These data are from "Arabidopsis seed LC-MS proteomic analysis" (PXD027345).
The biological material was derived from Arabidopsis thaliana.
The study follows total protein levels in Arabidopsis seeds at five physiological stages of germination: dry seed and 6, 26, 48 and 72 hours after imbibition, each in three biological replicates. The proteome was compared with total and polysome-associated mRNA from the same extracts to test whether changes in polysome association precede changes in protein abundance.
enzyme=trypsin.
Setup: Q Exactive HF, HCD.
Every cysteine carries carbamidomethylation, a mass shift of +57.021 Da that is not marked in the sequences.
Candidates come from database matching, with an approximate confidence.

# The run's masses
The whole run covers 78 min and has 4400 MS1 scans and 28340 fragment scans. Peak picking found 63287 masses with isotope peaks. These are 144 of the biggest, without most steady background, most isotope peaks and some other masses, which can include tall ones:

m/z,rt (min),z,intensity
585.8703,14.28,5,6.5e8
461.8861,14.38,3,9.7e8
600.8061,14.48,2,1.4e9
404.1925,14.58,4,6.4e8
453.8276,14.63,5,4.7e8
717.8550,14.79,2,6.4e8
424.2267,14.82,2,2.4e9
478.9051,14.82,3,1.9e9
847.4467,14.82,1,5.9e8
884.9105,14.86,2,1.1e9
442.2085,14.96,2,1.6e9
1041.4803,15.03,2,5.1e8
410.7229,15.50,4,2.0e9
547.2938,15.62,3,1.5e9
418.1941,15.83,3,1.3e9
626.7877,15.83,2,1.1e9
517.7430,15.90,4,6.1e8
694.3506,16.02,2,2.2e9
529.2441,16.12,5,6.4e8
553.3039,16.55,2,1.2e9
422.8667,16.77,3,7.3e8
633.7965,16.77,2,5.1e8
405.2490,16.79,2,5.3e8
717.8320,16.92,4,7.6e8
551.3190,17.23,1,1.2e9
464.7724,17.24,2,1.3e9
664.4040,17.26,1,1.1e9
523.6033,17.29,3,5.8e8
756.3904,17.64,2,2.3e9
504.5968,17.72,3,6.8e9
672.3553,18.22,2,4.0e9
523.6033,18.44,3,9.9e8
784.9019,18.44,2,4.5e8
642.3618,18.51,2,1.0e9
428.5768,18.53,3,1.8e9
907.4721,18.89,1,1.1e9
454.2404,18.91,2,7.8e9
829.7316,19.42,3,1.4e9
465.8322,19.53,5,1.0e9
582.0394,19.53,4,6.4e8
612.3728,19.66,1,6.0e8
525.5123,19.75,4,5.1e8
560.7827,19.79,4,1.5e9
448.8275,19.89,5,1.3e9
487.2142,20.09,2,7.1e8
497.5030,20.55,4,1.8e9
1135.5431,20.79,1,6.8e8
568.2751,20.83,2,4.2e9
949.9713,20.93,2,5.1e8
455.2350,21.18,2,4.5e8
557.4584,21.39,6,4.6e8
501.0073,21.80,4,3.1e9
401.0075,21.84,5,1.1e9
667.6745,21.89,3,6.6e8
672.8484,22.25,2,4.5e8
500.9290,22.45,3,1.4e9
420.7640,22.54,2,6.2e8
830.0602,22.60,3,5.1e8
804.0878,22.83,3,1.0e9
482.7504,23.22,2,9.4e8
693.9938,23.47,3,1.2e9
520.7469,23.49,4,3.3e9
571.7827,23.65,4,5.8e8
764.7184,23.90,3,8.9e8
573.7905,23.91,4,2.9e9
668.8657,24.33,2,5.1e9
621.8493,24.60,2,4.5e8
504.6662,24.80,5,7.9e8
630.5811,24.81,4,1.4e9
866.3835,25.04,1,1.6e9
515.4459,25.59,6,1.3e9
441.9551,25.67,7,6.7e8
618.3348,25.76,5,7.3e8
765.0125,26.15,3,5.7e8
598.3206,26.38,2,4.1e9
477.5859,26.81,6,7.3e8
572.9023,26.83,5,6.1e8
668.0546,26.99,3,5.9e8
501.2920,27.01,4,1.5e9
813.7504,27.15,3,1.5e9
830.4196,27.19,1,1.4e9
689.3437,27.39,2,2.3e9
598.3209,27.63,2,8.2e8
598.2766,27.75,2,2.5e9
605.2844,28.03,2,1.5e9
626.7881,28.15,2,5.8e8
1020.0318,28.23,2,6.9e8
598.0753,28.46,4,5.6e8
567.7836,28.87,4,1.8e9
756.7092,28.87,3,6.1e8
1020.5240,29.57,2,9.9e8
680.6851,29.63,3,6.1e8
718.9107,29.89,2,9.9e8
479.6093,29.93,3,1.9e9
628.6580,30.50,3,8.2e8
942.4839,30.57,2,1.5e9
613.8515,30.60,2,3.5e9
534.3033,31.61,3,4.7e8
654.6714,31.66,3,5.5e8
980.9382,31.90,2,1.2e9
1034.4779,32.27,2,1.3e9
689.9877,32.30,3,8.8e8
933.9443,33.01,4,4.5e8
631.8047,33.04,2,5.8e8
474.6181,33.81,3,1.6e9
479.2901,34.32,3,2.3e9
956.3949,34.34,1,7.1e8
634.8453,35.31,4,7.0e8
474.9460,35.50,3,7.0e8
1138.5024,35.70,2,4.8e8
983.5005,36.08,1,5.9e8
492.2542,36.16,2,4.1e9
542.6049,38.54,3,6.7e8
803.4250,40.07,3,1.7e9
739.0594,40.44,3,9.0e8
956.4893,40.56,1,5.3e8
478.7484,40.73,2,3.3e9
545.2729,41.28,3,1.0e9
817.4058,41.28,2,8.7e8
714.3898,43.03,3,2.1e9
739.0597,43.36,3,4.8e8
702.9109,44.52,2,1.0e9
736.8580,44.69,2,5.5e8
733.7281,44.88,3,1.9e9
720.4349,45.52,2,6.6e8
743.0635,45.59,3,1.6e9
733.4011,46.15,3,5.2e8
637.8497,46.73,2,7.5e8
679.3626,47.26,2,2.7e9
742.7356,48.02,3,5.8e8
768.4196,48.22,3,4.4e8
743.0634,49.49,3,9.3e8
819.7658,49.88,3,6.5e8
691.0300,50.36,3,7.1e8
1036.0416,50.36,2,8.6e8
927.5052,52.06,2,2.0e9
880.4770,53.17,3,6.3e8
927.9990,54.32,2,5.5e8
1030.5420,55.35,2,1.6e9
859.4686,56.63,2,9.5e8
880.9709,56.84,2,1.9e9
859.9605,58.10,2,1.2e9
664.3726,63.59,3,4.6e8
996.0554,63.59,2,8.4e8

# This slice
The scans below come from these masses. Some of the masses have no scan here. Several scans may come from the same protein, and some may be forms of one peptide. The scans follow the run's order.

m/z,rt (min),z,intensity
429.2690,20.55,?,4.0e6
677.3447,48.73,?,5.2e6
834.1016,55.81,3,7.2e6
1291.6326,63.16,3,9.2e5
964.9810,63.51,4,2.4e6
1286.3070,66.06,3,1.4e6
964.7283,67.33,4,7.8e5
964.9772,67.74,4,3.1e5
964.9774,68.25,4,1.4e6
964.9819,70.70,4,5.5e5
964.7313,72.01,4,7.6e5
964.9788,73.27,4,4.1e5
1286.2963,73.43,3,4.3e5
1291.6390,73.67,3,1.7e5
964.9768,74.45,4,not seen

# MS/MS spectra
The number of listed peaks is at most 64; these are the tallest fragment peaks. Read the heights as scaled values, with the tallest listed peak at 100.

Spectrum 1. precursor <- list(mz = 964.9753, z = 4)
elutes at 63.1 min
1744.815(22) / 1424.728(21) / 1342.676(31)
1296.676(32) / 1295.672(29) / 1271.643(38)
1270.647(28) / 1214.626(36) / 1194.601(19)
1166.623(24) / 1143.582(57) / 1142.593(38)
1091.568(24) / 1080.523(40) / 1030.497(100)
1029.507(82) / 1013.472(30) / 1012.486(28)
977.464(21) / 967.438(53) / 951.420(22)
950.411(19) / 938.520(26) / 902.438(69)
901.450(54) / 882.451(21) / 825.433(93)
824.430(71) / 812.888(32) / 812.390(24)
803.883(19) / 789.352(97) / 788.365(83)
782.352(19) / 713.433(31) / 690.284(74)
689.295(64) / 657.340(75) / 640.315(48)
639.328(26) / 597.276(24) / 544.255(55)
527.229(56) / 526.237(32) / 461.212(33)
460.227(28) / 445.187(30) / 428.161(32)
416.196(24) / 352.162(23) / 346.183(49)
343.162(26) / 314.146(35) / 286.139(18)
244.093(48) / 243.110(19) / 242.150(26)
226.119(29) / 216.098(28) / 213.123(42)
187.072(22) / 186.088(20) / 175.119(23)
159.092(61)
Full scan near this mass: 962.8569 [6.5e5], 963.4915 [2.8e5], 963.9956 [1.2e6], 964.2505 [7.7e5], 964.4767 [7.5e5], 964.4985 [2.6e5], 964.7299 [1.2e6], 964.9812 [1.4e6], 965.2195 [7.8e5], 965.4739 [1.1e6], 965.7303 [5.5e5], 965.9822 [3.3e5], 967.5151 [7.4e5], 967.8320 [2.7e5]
Peak annotations:
175.12  y1 +R
346.18  y3 +GN
461.21  y4 +N[+0.9840]
690.28  y6 +ND
789.35  y7 +V
902.44  y8 +I
1030.50  y9 +Q
1143.58  y10 +I
1271.64  y11 +Q
1342.68  y12 +A
1744.82  y16
243.11  b2 +QN
314.15  b3 +A
445.19  b4 +M
544.26  b5 +V
657.34  b6 +L
882.45  b8 +PQ
1012.49  y9-H2O
1013.47  y9-NH3
428.16  b4-NH3
527.23  b5-NH3
639.33  b6-H2O
640.32  b6-NH3
186.09  internal-NA
187.07  internal-GE
226.12  internal-PQ
242.15  internal-QI
416.20  internal-NAMV
597.28  internal-PQWNA
159.09  Imm-W
Hits:
1. QNAMVLPQWNANANAILYVTDGEAQIQIVNDN[+0.9840]GNR picked at isotope +1 [0.55]
2. QNAMVLPQWNAN[+0.9840]ANAILYVTDGEAQIQIVNDN[+0.9840]GNR [0.10]
3. QNAMVLPQWN[+0.9840]ANANAILYVTDGEAQIQIVNDN[+0.9840]GNR [0.10]
4. QNAMVLPQWNANAN[+0.9840]AILYVTDGEAQIQIVNDN[+0.9840]GNR [0.10]
From: 12S seed storage protein CRA1 (CRA1, P15455)

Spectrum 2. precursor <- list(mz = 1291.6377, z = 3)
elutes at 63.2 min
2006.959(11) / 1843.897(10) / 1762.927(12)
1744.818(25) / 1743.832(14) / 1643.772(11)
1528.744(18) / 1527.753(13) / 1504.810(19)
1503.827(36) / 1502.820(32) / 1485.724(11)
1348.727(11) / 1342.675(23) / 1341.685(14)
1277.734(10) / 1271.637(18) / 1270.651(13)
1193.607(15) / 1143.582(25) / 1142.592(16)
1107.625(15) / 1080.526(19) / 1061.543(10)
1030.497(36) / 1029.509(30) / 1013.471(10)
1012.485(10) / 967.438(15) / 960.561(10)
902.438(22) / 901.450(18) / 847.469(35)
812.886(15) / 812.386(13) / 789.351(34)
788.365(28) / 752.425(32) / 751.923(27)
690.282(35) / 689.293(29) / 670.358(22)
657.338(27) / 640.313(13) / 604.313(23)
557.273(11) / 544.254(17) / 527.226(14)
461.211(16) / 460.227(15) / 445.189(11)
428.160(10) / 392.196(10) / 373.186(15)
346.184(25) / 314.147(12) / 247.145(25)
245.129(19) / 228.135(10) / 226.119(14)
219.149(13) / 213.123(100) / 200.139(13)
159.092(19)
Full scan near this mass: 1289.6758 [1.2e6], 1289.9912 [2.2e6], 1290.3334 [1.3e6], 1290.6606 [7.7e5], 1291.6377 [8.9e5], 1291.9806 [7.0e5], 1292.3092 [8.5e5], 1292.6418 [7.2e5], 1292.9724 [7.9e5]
Peak annotations:
346.18  y3 +GNR
460.23  y4 +N
689.29  y6 +ND
788.37  y7 +V
901.45  y8 +I
1029.51  y9 +Q
1142.59  y10 +I
1270.65  y11 +Q
1341.69  y12 +A
1527.75  y14 +GE
1743.83  y16 +TD
314.15  b3 +QNA
445.19  b4 +M
544.25  b5 +V
657.34  b6 +L
1012.49  y9-NH3
812.89  y15-H2O++
1143.58  y21-NH3++
428.16  b4-NH3
527.23  b5-NH3
640.31  b6-NH3
159.09  Imm-W
1528.74  y14 isotope
Hits:
1. QNAMVLPQW[+15.9949]NANANAILYVTDGEAQIQIVNDNGNR picked at isotope +2 [0.60]
2. QNAMVLP[+15.9949]QWNANANAILYVTDGEAQIQIVNDNGNR picked at isotope +2 [0.30]
The peaks do not settle the modification site.
From: 12S seed storage protein CRA1 (CRA1, P15455)

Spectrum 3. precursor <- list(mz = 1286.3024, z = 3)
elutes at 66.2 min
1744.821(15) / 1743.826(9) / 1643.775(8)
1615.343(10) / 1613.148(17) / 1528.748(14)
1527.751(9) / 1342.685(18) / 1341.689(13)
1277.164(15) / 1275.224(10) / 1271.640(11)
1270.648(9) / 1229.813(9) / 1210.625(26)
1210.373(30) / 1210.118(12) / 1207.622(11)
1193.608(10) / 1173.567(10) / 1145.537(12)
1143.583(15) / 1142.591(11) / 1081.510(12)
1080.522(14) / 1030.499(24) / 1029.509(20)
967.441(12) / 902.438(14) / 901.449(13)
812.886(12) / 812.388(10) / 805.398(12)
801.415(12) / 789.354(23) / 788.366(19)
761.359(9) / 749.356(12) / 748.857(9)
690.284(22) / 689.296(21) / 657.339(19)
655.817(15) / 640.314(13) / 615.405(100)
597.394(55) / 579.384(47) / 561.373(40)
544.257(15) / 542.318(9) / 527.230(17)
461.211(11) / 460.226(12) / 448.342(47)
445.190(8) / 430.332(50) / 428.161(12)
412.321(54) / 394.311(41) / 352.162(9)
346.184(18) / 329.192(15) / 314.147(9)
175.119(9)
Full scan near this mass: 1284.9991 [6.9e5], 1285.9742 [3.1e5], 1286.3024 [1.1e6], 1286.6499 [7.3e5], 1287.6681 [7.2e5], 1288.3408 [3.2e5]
Peak annotations:
175.12  y1 +R
346.18  y3 +GN
461.21  y4 +N[+0.9840]
690.28  y6 +ND
789.35  y7 +V
902.44  y8 +I
1030.50  y9 +Q
1143.58  y10 +I
1271.64  y11 +Q
1342.69  y12 +A
1528.75  y14 +GE
1643.78  y15 +D
1744.82  y16 +T
314.15  b3 +QNA
445.19  b4 +M
544.26  b5 +V
657.34  b6 +L
428.16  b4-NH3
527.23  b5-NH3
640.31  b6-NH3
Hits:
1. QNAMVLPQWN[+0.9840]ANANAILYVTDGEAQIQIVNDN[+0.9840]GNR [0.25]
2. QNAMVLPQWNAN[+0.9840]ANAILYVTDGEAQIQIVNDN[+0.9840]GNR [0.20]
3. QNAMVLPQWNANANAILYVTDGEAQIQIVN[+0.9840]DNGNR picked at isotope +1 [0.20]
4. QNAMVLPQWNANAN[+0.9840]AILYVTDGEAQIQIVNDN[+0.9840]GNR [0.15]
From: 12S seed storage protein CRA1 (CRA1, P15455), if the peptide is right

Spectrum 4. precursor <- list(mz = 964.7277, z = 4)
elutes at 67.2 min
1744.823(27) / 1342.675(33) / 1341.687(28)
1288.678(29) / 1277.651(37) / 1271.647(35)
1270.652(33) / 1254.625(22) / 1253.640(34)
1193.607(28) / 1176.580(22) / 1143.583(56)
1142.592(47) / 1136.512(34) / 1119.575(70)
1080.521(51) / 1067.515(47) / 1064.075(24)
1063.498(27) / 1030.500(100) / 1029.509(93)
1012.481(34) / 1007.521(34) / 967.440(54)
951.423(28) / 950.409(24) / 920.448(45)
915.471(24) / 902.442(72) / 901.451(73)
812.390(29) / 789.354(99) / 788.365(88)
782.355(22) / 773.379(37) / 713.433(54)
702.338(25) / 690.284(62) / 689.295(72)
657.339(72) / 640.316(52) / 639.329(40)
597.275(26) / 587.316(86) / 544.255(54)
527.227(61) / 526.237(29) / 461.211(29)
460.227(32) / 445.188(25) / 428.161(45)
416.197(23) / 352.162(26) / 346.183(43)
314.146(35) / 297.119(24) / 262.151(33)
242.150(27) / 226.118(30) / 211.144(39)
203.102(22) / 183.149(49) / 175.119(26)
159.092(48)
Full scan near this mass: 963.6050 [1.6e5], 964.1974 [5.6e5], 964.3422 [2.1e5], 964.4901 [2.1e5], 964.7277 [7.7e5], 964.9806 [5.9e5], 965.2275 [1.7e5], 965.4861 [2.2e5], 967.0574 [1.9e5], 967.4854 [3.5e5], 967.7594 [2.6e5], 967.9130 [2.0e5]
Peak annotations:
175.12  y1 +R
346.18  y3 +GN
460.23  y4 +N
689.30  y6 +ND
788.37  y7 +V
901.45  y8 +I
1029.51  y9 +Q
1142.59  y10 +I
1270.65  y11 +Q
1341.69  y12 +A
314.15  b3 +QNA
445.19  b4 +M
544.26  b5 +V
657.34  b6 +L
1012.48  y9-NH3
1143.58  y21-NH3++
297.12  b3-NH3
428.16  b4-NH3
527.23  b5-NH3
639.33  b6-H2O
640.32  b6-NH3
183.15  internal-LP-CO
211.14  internal-LP
226.12  internal-PQ
242.15  internal-QI
416.20  internal-NAMV
526.24  internal-PQWN
597.28  internal-PQWNA
159.09  Imm-W
1271.65  y11 isotope
Hits:
1. QNAMVLPQWNANANAILYVTDGEAQIQIVNDNGNR picked at isotope +1 [0.55]
2. QNAMVLPQWNANANAILYVTDGEAQ[+0.9840]IQIVNDNGNR [0.10]
3. QNAMVLPQWNANANAILYVTDGEAQIQIVNDN[+0.9840]GNR [0.05]
From: 12S seed storage protein CRA1 (CRA1, P15455), if the peptide is right

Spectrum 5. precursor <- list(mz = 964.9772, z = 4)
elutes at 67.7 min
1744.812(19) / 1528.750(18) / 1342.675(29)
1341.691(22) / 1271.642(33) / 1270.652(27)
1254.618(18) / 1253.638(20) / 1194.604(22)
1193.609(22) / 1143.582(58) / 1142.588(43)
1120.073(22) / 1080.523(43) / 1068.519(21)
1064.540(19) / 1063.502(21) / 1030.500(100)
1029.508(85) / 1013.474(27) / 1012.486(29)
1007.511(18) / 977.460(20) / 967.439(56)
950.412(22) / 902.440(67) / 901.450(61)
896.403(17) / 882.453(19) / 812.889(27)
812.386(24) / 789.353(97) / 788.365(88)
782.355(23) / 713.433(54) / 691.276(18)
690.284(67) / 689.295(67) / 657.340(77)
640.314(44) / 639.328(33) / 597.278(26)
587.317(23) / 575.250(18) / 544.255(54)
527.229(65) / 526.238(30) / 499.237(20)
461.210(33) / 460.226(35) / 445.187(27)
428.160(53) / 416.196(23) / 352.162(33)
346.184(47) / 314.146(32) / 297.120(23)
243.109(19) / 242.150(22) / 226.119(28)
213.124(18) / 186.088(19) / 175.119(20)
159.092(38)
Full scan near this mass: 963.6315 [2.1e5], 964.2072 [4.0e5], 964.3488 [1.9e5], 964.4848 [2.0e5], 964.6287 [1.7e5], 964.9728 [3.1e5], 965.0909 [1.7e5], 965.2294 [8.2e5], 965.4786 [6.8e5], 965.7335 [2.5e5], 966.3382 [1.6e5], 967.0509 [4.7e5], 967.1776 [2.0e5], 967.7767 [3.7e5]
Peak annotations:
175.12  y1 +R
346.18  y3 +GN
460.23  y4 +N
575.25  y5 +D
690.28  y6 +N[+0.9840]
789.35  y7 +V
902.44  y8 +I
1030.50  y9 +Q
1143.58  y10 +I
1271.64  y11 +Q
1342.68  y12 +A
1528.75  y14 +GE
1744.81  y16 +TD
243.11  b2 +QN
314.15  b3 +A
445.19  b4 +M
544.26  b5 +V
657.34  b6 +L
882.45  b8 +PQ
1068.52  b9 +W
1012.49  y9-H2O
1013.47  y9-NH3
1253.64  y11-H2O
1254.62  y11-NH3
297.12  b3-NH3
428.16  b4-NH3
527.23  b5-NH3
639.33  b6-H2O
640.31  b6-NH3
186.09  internal-NA
226.12  internal-PQ
242.15  internal-QI
416.20  internal-NAMV
526.24  internal-PQWN
597.28  internal-PQWNA
159.09  Imm-W
Hits:
1. QNAMVLPQWNANANAILYVTDGEAQIQIVN[+0.9840]DNGNR picked at isotope +1 [0.40]
2. QNAMVLPQWN[+0.9840]ANANAILYVTDGEAQIQIVNDNGNR picked at isotope +1 [0.20]
From: 12S seed storage protein CRA1 (CRA1, P15455), if the peptide is right

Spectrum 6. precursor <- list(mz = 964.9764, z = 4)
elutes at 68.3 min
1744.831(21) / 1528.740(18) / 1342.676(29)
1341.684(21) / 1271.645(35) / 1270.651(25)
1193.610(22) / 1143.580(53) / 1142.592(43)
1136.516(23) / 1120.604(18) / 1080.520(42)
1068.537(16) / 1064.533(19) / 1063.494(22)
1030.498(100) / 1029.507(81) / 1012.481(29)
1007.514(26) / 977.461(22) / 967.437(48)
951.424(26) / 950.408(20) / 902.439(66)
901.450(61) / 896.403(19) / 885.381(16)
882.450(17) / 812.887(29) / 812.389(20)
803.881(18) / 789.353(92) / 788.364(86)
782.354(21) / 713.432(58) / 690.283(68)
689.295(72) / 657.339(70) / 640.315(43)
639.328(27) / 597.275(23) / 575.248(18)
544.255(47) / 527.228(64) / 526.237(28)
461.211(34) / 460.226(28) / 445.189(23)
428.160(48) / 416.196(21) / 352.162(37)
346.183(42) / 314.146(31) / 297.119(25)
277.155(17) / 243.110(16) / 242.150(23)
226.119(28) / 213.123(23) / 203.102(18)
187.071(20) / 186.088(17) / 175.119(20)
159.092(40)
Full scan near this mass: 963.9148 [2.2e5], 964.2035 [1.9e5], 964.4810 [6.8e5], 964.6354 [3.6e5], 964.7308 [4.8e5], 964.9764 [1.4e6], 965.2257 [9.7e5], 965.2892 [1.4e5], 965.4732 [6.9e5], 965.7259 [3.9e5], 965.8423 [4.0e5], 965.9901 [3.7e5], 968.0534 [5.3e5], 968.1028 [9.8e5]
Peak annotations:
175.12  y1 +R
346.18  y3 +GN
461.21  y4 +N[+0.9840]
690.28  y6 +ND
789.35  y7 +V
902.44  y8 +I
1030.50  y9 +Q
1143.58  y10 +I
1271.65  y11 +Q
1342.68  y12 +A
1528.74  y14 +GE
1744.83  y16 +TD
243.11  b2 +QN
314.15  b3 +A
445.19  b4 +M
544.26  b5 +V
657.34  b6 +L
882.45  b8 +PQ
1068.54  b9 +W
1012.48  y9-H2O
297.12  b3-NH3
428.16  b4-NH3
526.24  b5-H2O
527.23  b5-NH3
639.33  b6-H2O
640.32  b6-NH3
186.09  internal-NA
187.07  internal-GE
226.12  internal-PQ
242.15  internal-QI
277.16  internal-LY
416.20  internal-NAMV
159.09  Imm-W
Hits:
1. QNAMVLPQWNANANAILYVTDGEAQIQIVNDN[+0.9840]GNR picked at isotope +1 [0.50]
2. QNAMVLPQWNAN[+0.9840]ANAILYVTDGEAQIQIVNDN[+0.9840]GNR [0.05]
3. QNAMVLPQWNANAN[+0.9840]AILYVTDGEAQIQIVNDN[+0.9840]GNR [0.05]
4. QNAMVLPQWN[+0.9840]ANANAILYVTDGEAQIQIVNDN[+0.9840]GNR [0.05]
From: 12S seed storage protein CRA1 (CRA1, P15455), if the peptide is right

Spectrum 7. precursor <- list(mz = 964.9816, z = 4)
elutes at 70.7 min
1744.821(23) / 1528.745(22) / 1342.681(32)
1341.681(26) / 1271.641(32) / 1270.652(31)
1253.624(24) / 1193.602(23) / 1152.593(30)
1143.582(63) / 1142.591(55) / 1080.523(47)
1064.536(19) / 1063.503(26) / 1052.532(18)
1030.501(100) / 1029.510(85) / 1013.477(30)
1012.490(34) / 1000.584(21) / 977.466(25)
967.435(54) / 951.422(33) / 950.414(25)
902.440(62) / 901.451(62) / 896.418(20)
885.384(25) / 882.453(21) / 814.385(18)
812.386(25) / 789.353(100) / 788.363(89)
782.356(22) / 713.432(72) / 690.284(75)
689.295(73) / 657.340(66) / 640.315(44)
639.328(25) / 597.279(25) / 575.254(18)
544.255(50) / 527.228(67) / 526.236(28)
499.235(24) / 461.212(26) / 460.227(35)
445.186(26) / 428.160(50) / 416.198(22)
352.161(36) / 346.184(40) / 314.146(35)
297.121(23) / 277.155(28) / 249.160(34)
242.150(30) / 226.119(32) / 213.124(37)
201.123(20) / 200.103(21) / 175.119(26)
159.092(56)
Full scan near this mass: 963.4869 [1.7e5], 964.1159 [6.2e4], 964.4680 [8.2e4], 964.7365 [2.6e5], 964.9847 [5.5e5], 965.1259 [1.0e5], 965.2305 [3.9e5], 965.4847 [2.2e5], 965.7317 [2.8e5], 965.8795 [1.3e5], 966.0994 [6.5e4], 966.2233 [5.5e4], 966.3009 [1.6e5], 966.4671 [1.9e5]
Peak annotations:
175.12  y1 +R
346.18  y3 +GN
460.23  y4 +N
575.25  y5 +D
690.28  y6 +N[+0.9840]
789.35  y7 +V
902.44  y8 +I
1030.50  y9 +Q
1143.58  y10 +I
1271.64  y11 +Q
1342.68  y12 +A
1528.75  y14 +GE
1744.82  y16 +TD
1152.59  y21++
314.15  b3 +QNA
445.19  b4 +M
544.26  b5 +V
657.34  b6 +L
882.45  b8 +PQ
1253.62  b11 +WNA
1012.49  y9-H2O
1013.48  y9-NH3
297.12  b3-NH3
428.16  b4-NH3
526.24  b5-H2O
527.23  b5-NH3
639.33  b6-H2O
640.32  b6-NH3
200.10  internal-AQ
201.12  internal-VT
226.12  internal-PQ
242.15  internal-QI
249.16  internal-LY-CO
277.16  internal-LY
416.20  internal-NAMV
597.28  internal-PQWNA
159.09  Imm-W
Hits:
1. QNAMVLPQWNANANAILYVTDGEAQIQIVN[+0.9840]DNGNR picked at isotope +1 [0.85]
From: 12S seed storage protein CRA1 (CRA1, P15455)

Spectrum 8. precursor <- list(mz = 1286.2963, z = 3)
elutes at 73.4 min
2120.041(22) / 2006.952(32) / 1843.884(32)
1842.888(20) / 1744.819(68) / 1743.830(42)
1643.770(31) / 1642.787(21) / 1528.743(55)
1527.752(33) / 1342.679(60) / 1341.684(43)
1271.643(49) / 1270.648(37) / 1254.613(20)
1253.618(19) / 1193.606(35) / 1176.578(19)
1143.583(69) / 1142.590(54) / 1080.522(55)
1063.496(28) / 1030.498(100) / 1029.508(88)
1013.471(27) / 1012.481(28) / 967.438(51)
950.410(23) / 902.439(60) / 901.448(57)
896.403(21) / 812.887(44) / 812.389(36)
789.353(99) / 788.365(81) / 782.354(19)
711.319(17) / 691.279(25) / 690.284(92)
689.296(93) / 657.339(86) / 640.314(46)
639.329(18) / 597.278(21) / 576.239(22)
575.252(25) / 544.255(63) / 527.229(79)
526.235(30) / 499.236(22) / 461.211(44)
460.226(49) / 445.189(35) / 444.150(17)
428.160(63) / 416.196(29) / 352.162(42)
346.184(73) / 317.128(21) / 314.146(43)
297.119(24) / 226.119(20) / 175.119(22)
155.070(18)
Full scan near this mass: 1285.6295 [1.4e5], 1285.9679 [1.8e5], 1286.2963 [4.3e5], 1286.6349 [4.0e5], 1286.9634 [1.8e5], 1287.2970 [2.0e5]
Peak annotations:
175.12  y1 +R
346.18  y3 +GN
461.21  y4 +N[+0.9840]
576.24  y5 +D
690.28  y6 +N
789.35  y7 +V
902.44  y8 +I
1030.50  y9 +Q
1143.58  y10 +I
1271.64  y11 +Q
1342.68  y12 +A
1528.74  y14 +GE
1643.77  y15 +D
1744.82  y16 +T
1843.88  y17 +V
2006.95  y18 +Y
2120.04  y19 +L
314.15  b3 +QNA
445.19  b4 +M
544.26  b5 +V
657.34  b6 +L
1253.62  b11
1012.48  y9-H2O
1013.47  y9-NH3
1254.61  y11-NH3
297.12  b3-NH3
428.16  b4-NH3
527.23  b5-NH3
639.33  b6-H2O
640.31  b6-NH3
226.12  internal-PQ
317.13  internal-NAM
416.20  internal-NAMV
597.28  internal-PQWNA
Hits:
1. QNAMVLPQWNAN[+0.9840]ANAILYVTDGEAQIQIVNDN[+0.9840]GNR [0.45]
2. QNAMVLPQWNANAN[+0.9840]AILYVTDGEAQIQIVNDN[+0.9840]GNR [0.40]
The peaks do not settle the modification site.
From: 12S seed storage protein CRA1 (CRA1, P15455)

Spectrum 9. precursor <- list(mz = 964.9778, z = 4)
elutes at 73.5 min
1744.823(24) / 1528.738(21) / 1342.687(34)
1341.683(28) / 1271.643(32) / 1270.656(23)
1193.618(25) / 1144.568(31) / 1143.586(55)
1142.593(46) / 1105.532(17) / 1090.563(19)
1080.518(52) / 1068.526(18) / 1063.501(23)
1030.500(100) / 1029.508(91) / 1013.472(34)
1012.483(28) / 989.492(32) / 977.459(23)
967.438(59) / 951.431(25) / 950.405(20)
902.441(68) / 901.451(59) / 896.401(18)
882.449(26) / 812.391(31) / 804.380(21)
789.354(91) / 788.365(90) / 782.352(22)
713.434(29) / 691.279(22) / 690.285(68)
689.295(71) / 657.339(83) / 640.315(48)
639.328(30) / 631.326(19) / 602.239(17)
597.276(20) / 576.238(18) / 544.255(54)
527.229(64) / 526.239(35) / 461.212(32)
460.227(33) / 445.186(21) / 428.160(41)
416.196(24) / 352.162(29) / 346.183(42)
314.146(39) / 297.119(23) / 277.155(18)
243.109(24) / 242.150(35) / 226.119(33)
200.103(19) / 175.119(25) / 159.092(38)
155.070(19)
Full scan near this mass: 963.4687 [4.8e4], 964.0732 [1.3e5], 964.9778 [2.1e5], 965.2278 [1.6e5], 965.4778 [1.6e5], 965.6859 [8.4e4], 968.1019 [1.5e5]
Peak annotations:
175.12  y1 +R
346.18  y3 +GN
461.21  y4 +N[+0.9840]
576.24  y5 +D
690.29  y6 +N
789.35  y7 +V
902.44  y8 +I
1030.50  y9 +Q
1143.59  y10 +I
1271.64  y11 +Q
1342.69  y12 +A
1528.74  y14 +GE
1744.82  y16 +TD
243.11  b2 +QN
314.15  b3 +A
445.19  b4 +M
544.26  b5 +V
657.34  b6 +L
882.45  b8 +PQ
1068.53  b9 +W
1012.48  y9-H2O
1013.47  y9-NH3
297.12  b3-NH3
428.16  b4-NH3
526.24  b5-H2O
527.23  b5-NH3
639.33  b6-H2O
640.32  b6-NH3
200.10  internal-AQ
226.12  internal-PQ
242.15  internal-QI
277.16  internal-LY
416.20  internal-NAMV
597.28  internal-PQWNA
159.09  Imm-W
Hits:
1. QNAMVLPQWNANANAILYVTDGEAQIQIVNDN[+0.9840]GNR picked at isotope +1 [0.85]
From: 12S seed storage protein CRA1 (CRA1, P15455)

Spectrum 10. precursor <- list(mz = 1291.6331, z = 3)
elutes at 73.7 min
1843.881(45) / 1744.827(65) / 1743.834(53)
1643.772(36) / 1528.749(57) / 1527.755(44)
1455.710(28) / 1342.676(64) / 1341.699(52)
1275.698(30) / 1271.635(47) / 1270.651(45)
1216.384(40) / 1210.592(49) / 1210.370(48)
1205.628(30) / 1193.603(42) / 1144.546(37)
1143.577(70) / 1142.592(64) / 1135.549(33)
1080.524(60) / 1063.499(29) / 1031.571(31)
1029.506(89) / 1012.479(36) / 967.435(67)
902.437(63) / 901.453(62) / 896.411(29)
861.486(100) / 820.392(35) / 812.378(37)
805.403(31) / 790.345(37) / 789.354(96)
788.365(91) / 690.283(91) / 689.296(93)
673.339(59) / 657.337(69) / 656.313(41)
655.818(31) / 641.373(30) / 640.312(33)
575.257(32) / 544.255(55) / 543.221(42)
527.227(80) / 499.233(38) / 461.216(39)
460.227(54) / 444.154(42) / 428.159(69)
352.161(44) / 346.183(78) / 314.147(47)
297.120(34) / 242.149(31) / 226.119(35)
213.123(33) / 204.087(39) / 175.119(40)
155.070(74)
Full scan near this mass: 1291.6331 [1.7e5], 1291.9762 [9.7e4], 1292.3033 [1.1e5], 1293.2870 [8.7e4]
Peak annotations:
175.12  y1 +R
346.18  y3 +GN
460.23  y4 +N
575.26  y5 +D
689.30  y6 +N
788.37  y7 +V
901.45  y8 +I
1029.51  y9 +Q
1142.59  y10 +I
1271.64  y11 +Q[+0.9840]
1342.68  y12 +A
1528.75  y14 +GE
1643.77  y15 +D
1744.83  y16 +T
1843.88  y17 +V
1210.59  y33+++
314.15  b3 +QNA
673.34  b6 +M[+15.9949]VL
1012.48  y9-NH3
1143.58  y21-H2O++
297.12  b3-NH3
444.15  b4-NH3
543.22  b5-NH3
656.31  b6-NH3
Hits:
1. QNAM[+15.9949]VLPQWNANANAILYVTDGEAQ[+0.9840]IQIVNDNGNR picked at isotope +1 [0.70]
2. QNAMVLPQW[+15.9949]N[+0.9840]ANANAILYVTDGEAQ[+0.9840]IQIVNDNGNR [0.10]
From: 12S seed storage protein CRA1 (CRA1, P15455), if the peptide is right

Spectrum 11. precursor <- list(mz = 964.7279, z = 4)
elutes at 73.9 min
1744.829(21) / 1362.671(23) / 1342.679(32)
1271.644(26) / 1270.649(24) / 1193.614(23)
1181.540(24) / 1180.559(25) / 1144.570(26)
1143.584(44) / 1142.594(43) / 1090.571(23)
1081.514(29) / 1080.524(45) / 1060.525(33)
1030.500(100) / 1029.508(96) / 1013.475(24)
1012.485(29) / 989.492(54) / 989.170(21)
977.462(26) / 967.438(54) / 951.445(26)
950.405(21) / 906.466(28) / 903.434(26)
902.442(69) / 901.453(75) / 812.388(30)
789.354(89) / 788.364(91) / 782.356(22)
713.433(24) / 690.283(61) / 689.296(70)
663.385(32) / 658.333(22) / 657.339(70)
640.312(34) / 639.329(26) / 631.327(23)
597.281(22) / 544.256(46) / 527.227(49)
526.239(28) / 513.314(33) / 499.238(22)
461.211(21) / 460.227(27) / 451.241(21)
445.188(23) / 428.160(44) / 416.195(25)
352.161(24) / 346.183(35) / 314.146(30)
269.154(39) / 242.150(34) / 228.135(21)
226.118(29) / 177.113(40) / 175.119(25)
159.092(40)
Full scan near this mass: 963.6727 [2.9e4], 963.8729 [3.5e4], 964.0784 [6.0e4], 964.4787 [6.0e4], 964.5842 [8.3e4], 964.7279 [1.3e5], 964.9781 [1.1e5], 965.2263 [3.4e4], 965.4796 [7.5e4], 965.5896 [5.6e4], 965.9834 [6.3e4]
Peak annotations:
175.12  y1 +R
346.18  y3 +GN
461.21  y4 +N[+0.9840]
690.28  y6 +ND
789.35  y7 +V
902.44  y8 +I
1030.50  y9 +Q
1143.58  y10 +I
1271.64  y11 +Q
1342.68  y12 +A
1744.83  y16
1060.53  y19++ +LYV
314.15  b3 +QNA
445.19  b4 +M
544.26  b5 +V
657.34  b6 +L
1012.49  y9-H2O
1013.48  y9-NH3
428.16  b4-NH3
526.24  b5-H2O
527.23  b5-NH3
639.33  b6-H2O
640.31  b6-NH3
226.12  internal-PQ
242.15  internal-QI
416.20  internal-NAMV
597.28  internal-PQWNA
159.09  Imm-W
Hits:
1. QNAMVLPQWNANANAILYVTDGEAQIQIVNDN[+0.9840]GNR [0.65]
2. QNAMVLPQWNANANAILYVTDGEAQ[+0.9840]IQIVNDNGNR [0.10]
3. QNAMVLPQWNANANAILYVTDGEAQIQIVN[+0.9840]DNGNR [0.05]
The peaks do not settle the modification site.
From: 12S seed storage protein CRA1 (CRA1, P15455), if the peptide is right

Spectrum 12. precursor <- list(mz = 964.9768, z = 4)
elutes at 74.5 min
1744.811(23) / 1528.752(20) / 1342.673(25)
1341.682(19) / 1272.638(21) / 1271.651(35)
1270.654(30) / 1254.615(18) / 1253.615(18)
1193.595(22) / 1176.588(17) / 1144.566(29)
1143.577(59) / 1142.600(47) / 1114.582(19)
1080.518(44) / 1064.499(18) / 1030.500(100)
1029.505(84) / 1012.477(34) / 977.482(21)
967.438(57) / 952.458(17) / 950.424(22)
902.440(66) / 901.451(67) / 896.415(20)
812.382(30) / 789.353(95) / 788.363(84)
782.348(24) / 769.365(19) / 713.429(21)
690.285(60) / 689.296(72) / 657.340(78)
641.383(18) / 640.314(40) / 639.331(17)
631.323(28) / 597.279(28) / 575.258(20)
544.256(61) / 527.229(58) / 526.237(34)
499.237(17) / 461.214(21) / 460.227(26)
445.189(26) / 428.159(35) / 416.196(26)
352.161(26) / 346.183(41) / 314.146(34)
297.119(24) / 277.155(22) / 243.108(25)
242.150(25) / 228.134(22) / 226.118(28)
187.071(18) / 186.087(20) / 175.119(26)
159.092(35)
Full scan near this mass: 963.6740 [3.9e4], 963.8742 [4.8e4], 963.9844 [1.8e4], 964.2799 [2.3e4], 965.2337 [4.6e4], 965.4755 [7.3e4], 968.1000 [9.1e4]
Peak annotations:
175.12  y1 +R
346.18  y3 +GN
460.23  y4 +N
575.26  y5 +D
689.30  y6 +N
788.36  y7 +V
901.45  y8 +I
1030.50  y9 +Q[+0.9840]
1143.58  y10 +I
1342.67  y12 +AQ
1744.81  y16
243.11  b2 +QN
314.15  b3 +A
445.19  b4 +M
544.26  b5 +V
657.34  b6 +L
1253.62  b11
1012.48  y9-H2O
1254.62  y11-NH3
297.12  b3-NH3
428.16  b4-NH3
527.23  b5-NH3
639.33  b6-H2O
640.31  b6-NH3
186.09  internal-NA
187.07  internal-GE
226.12  internal-PQ
242.15  internal-QI
277.16  internal-LY
416.20  internal-NAMV
597.28  internal-PQWNA
159.09  Imm-W
Hits:
1. QNAMVLPQWNANANAILYVTDGEAQIQ[+0.9840]IVNDNGNR picked at isotope +1 [0.55]
2. QNAMVLPQWNANAN[+0.9840]AILYVTDGEAQIQIVNDNGNR picked at isotope +1 [0.15]
From: 12S seed storage protein CRA1 (CRA1, P15455), if the peptide is right

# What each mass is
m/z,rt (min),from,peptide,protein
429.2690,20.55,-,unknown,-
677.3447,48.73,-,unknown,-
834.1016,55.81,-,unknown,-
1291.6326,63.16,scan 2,QNAMVLPQW[+15.9949]NANANAILYVTDGEAQIQIVNDNGNR picked at isotope +2 (site uncertain),CRA1
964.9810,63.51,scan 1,QNAMVLPQWNANANAILYVTDGEAQIQIVNDN[+0.9840]GNR picked at isotope +1 (modification uncertain),CRA1
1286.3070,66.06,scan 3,QNAMVLPQWN[+0.9840]ANANAILYVTDGEAQIQIVNDN[+0.9840]GNR (only a guess),"CRA1, if the peptide is right"
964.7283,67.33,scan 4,QNAMVLPQWNANANAILYVTDGEAQIQIVNDNGNR picked at isotope +1 (uncertain),"CRA1, if the peptide is right"
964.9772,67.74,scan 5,QNAMVLPQWNANANAILYVTDGEAQIQIVN[+0.9840]DNGNR picked at isotope +1 (only a guess),"CRA1, if the peptide is right"
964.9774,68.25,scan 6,QNAMVLPQWNANANAILYVTDGEAQIQIVNDN[+0.9840]GNR picked at isotope +1 (only a guess),"CRA1, if the peptide is right"
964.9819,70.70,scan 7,QNAMVLPQWNANANAILYVTDGEAQIQIVN[+0.9840]DNGNR picked at isotope +1,CRA1
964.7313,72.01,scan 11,QNAMVLPQWNANANAILYVTDGEAQIQIVNDN[+0.9840]GNR (uncertain),"CRA1, if the peptide is right"
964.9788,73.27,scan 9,QNAMVLPQWNANANAILYVTDGEAQIQIVNDN[+0.9840]GNR picked at isotope +1,CRA1
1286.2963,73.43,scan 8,QNAMVLPQWNAN[+0.9840]ANAILYVTDGEAQIQIVNDN[+0.9840]GNR (site uncertain),CRA1
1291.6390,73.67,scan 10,QNAM[+15.9949]VLPQWNANANAILYVTDGEAQ[+0.9840]IQIVNDNGNR picked at isotope +1 (uncertain),"CRA1, if the peptide is right"
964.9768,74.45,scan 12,QNAMVLPQWNANANAILYVTDGEAQIQ[+0.9840]IVNDNGNR picked at isotope +1 (uncertain),"CRA1, if the peptide is right"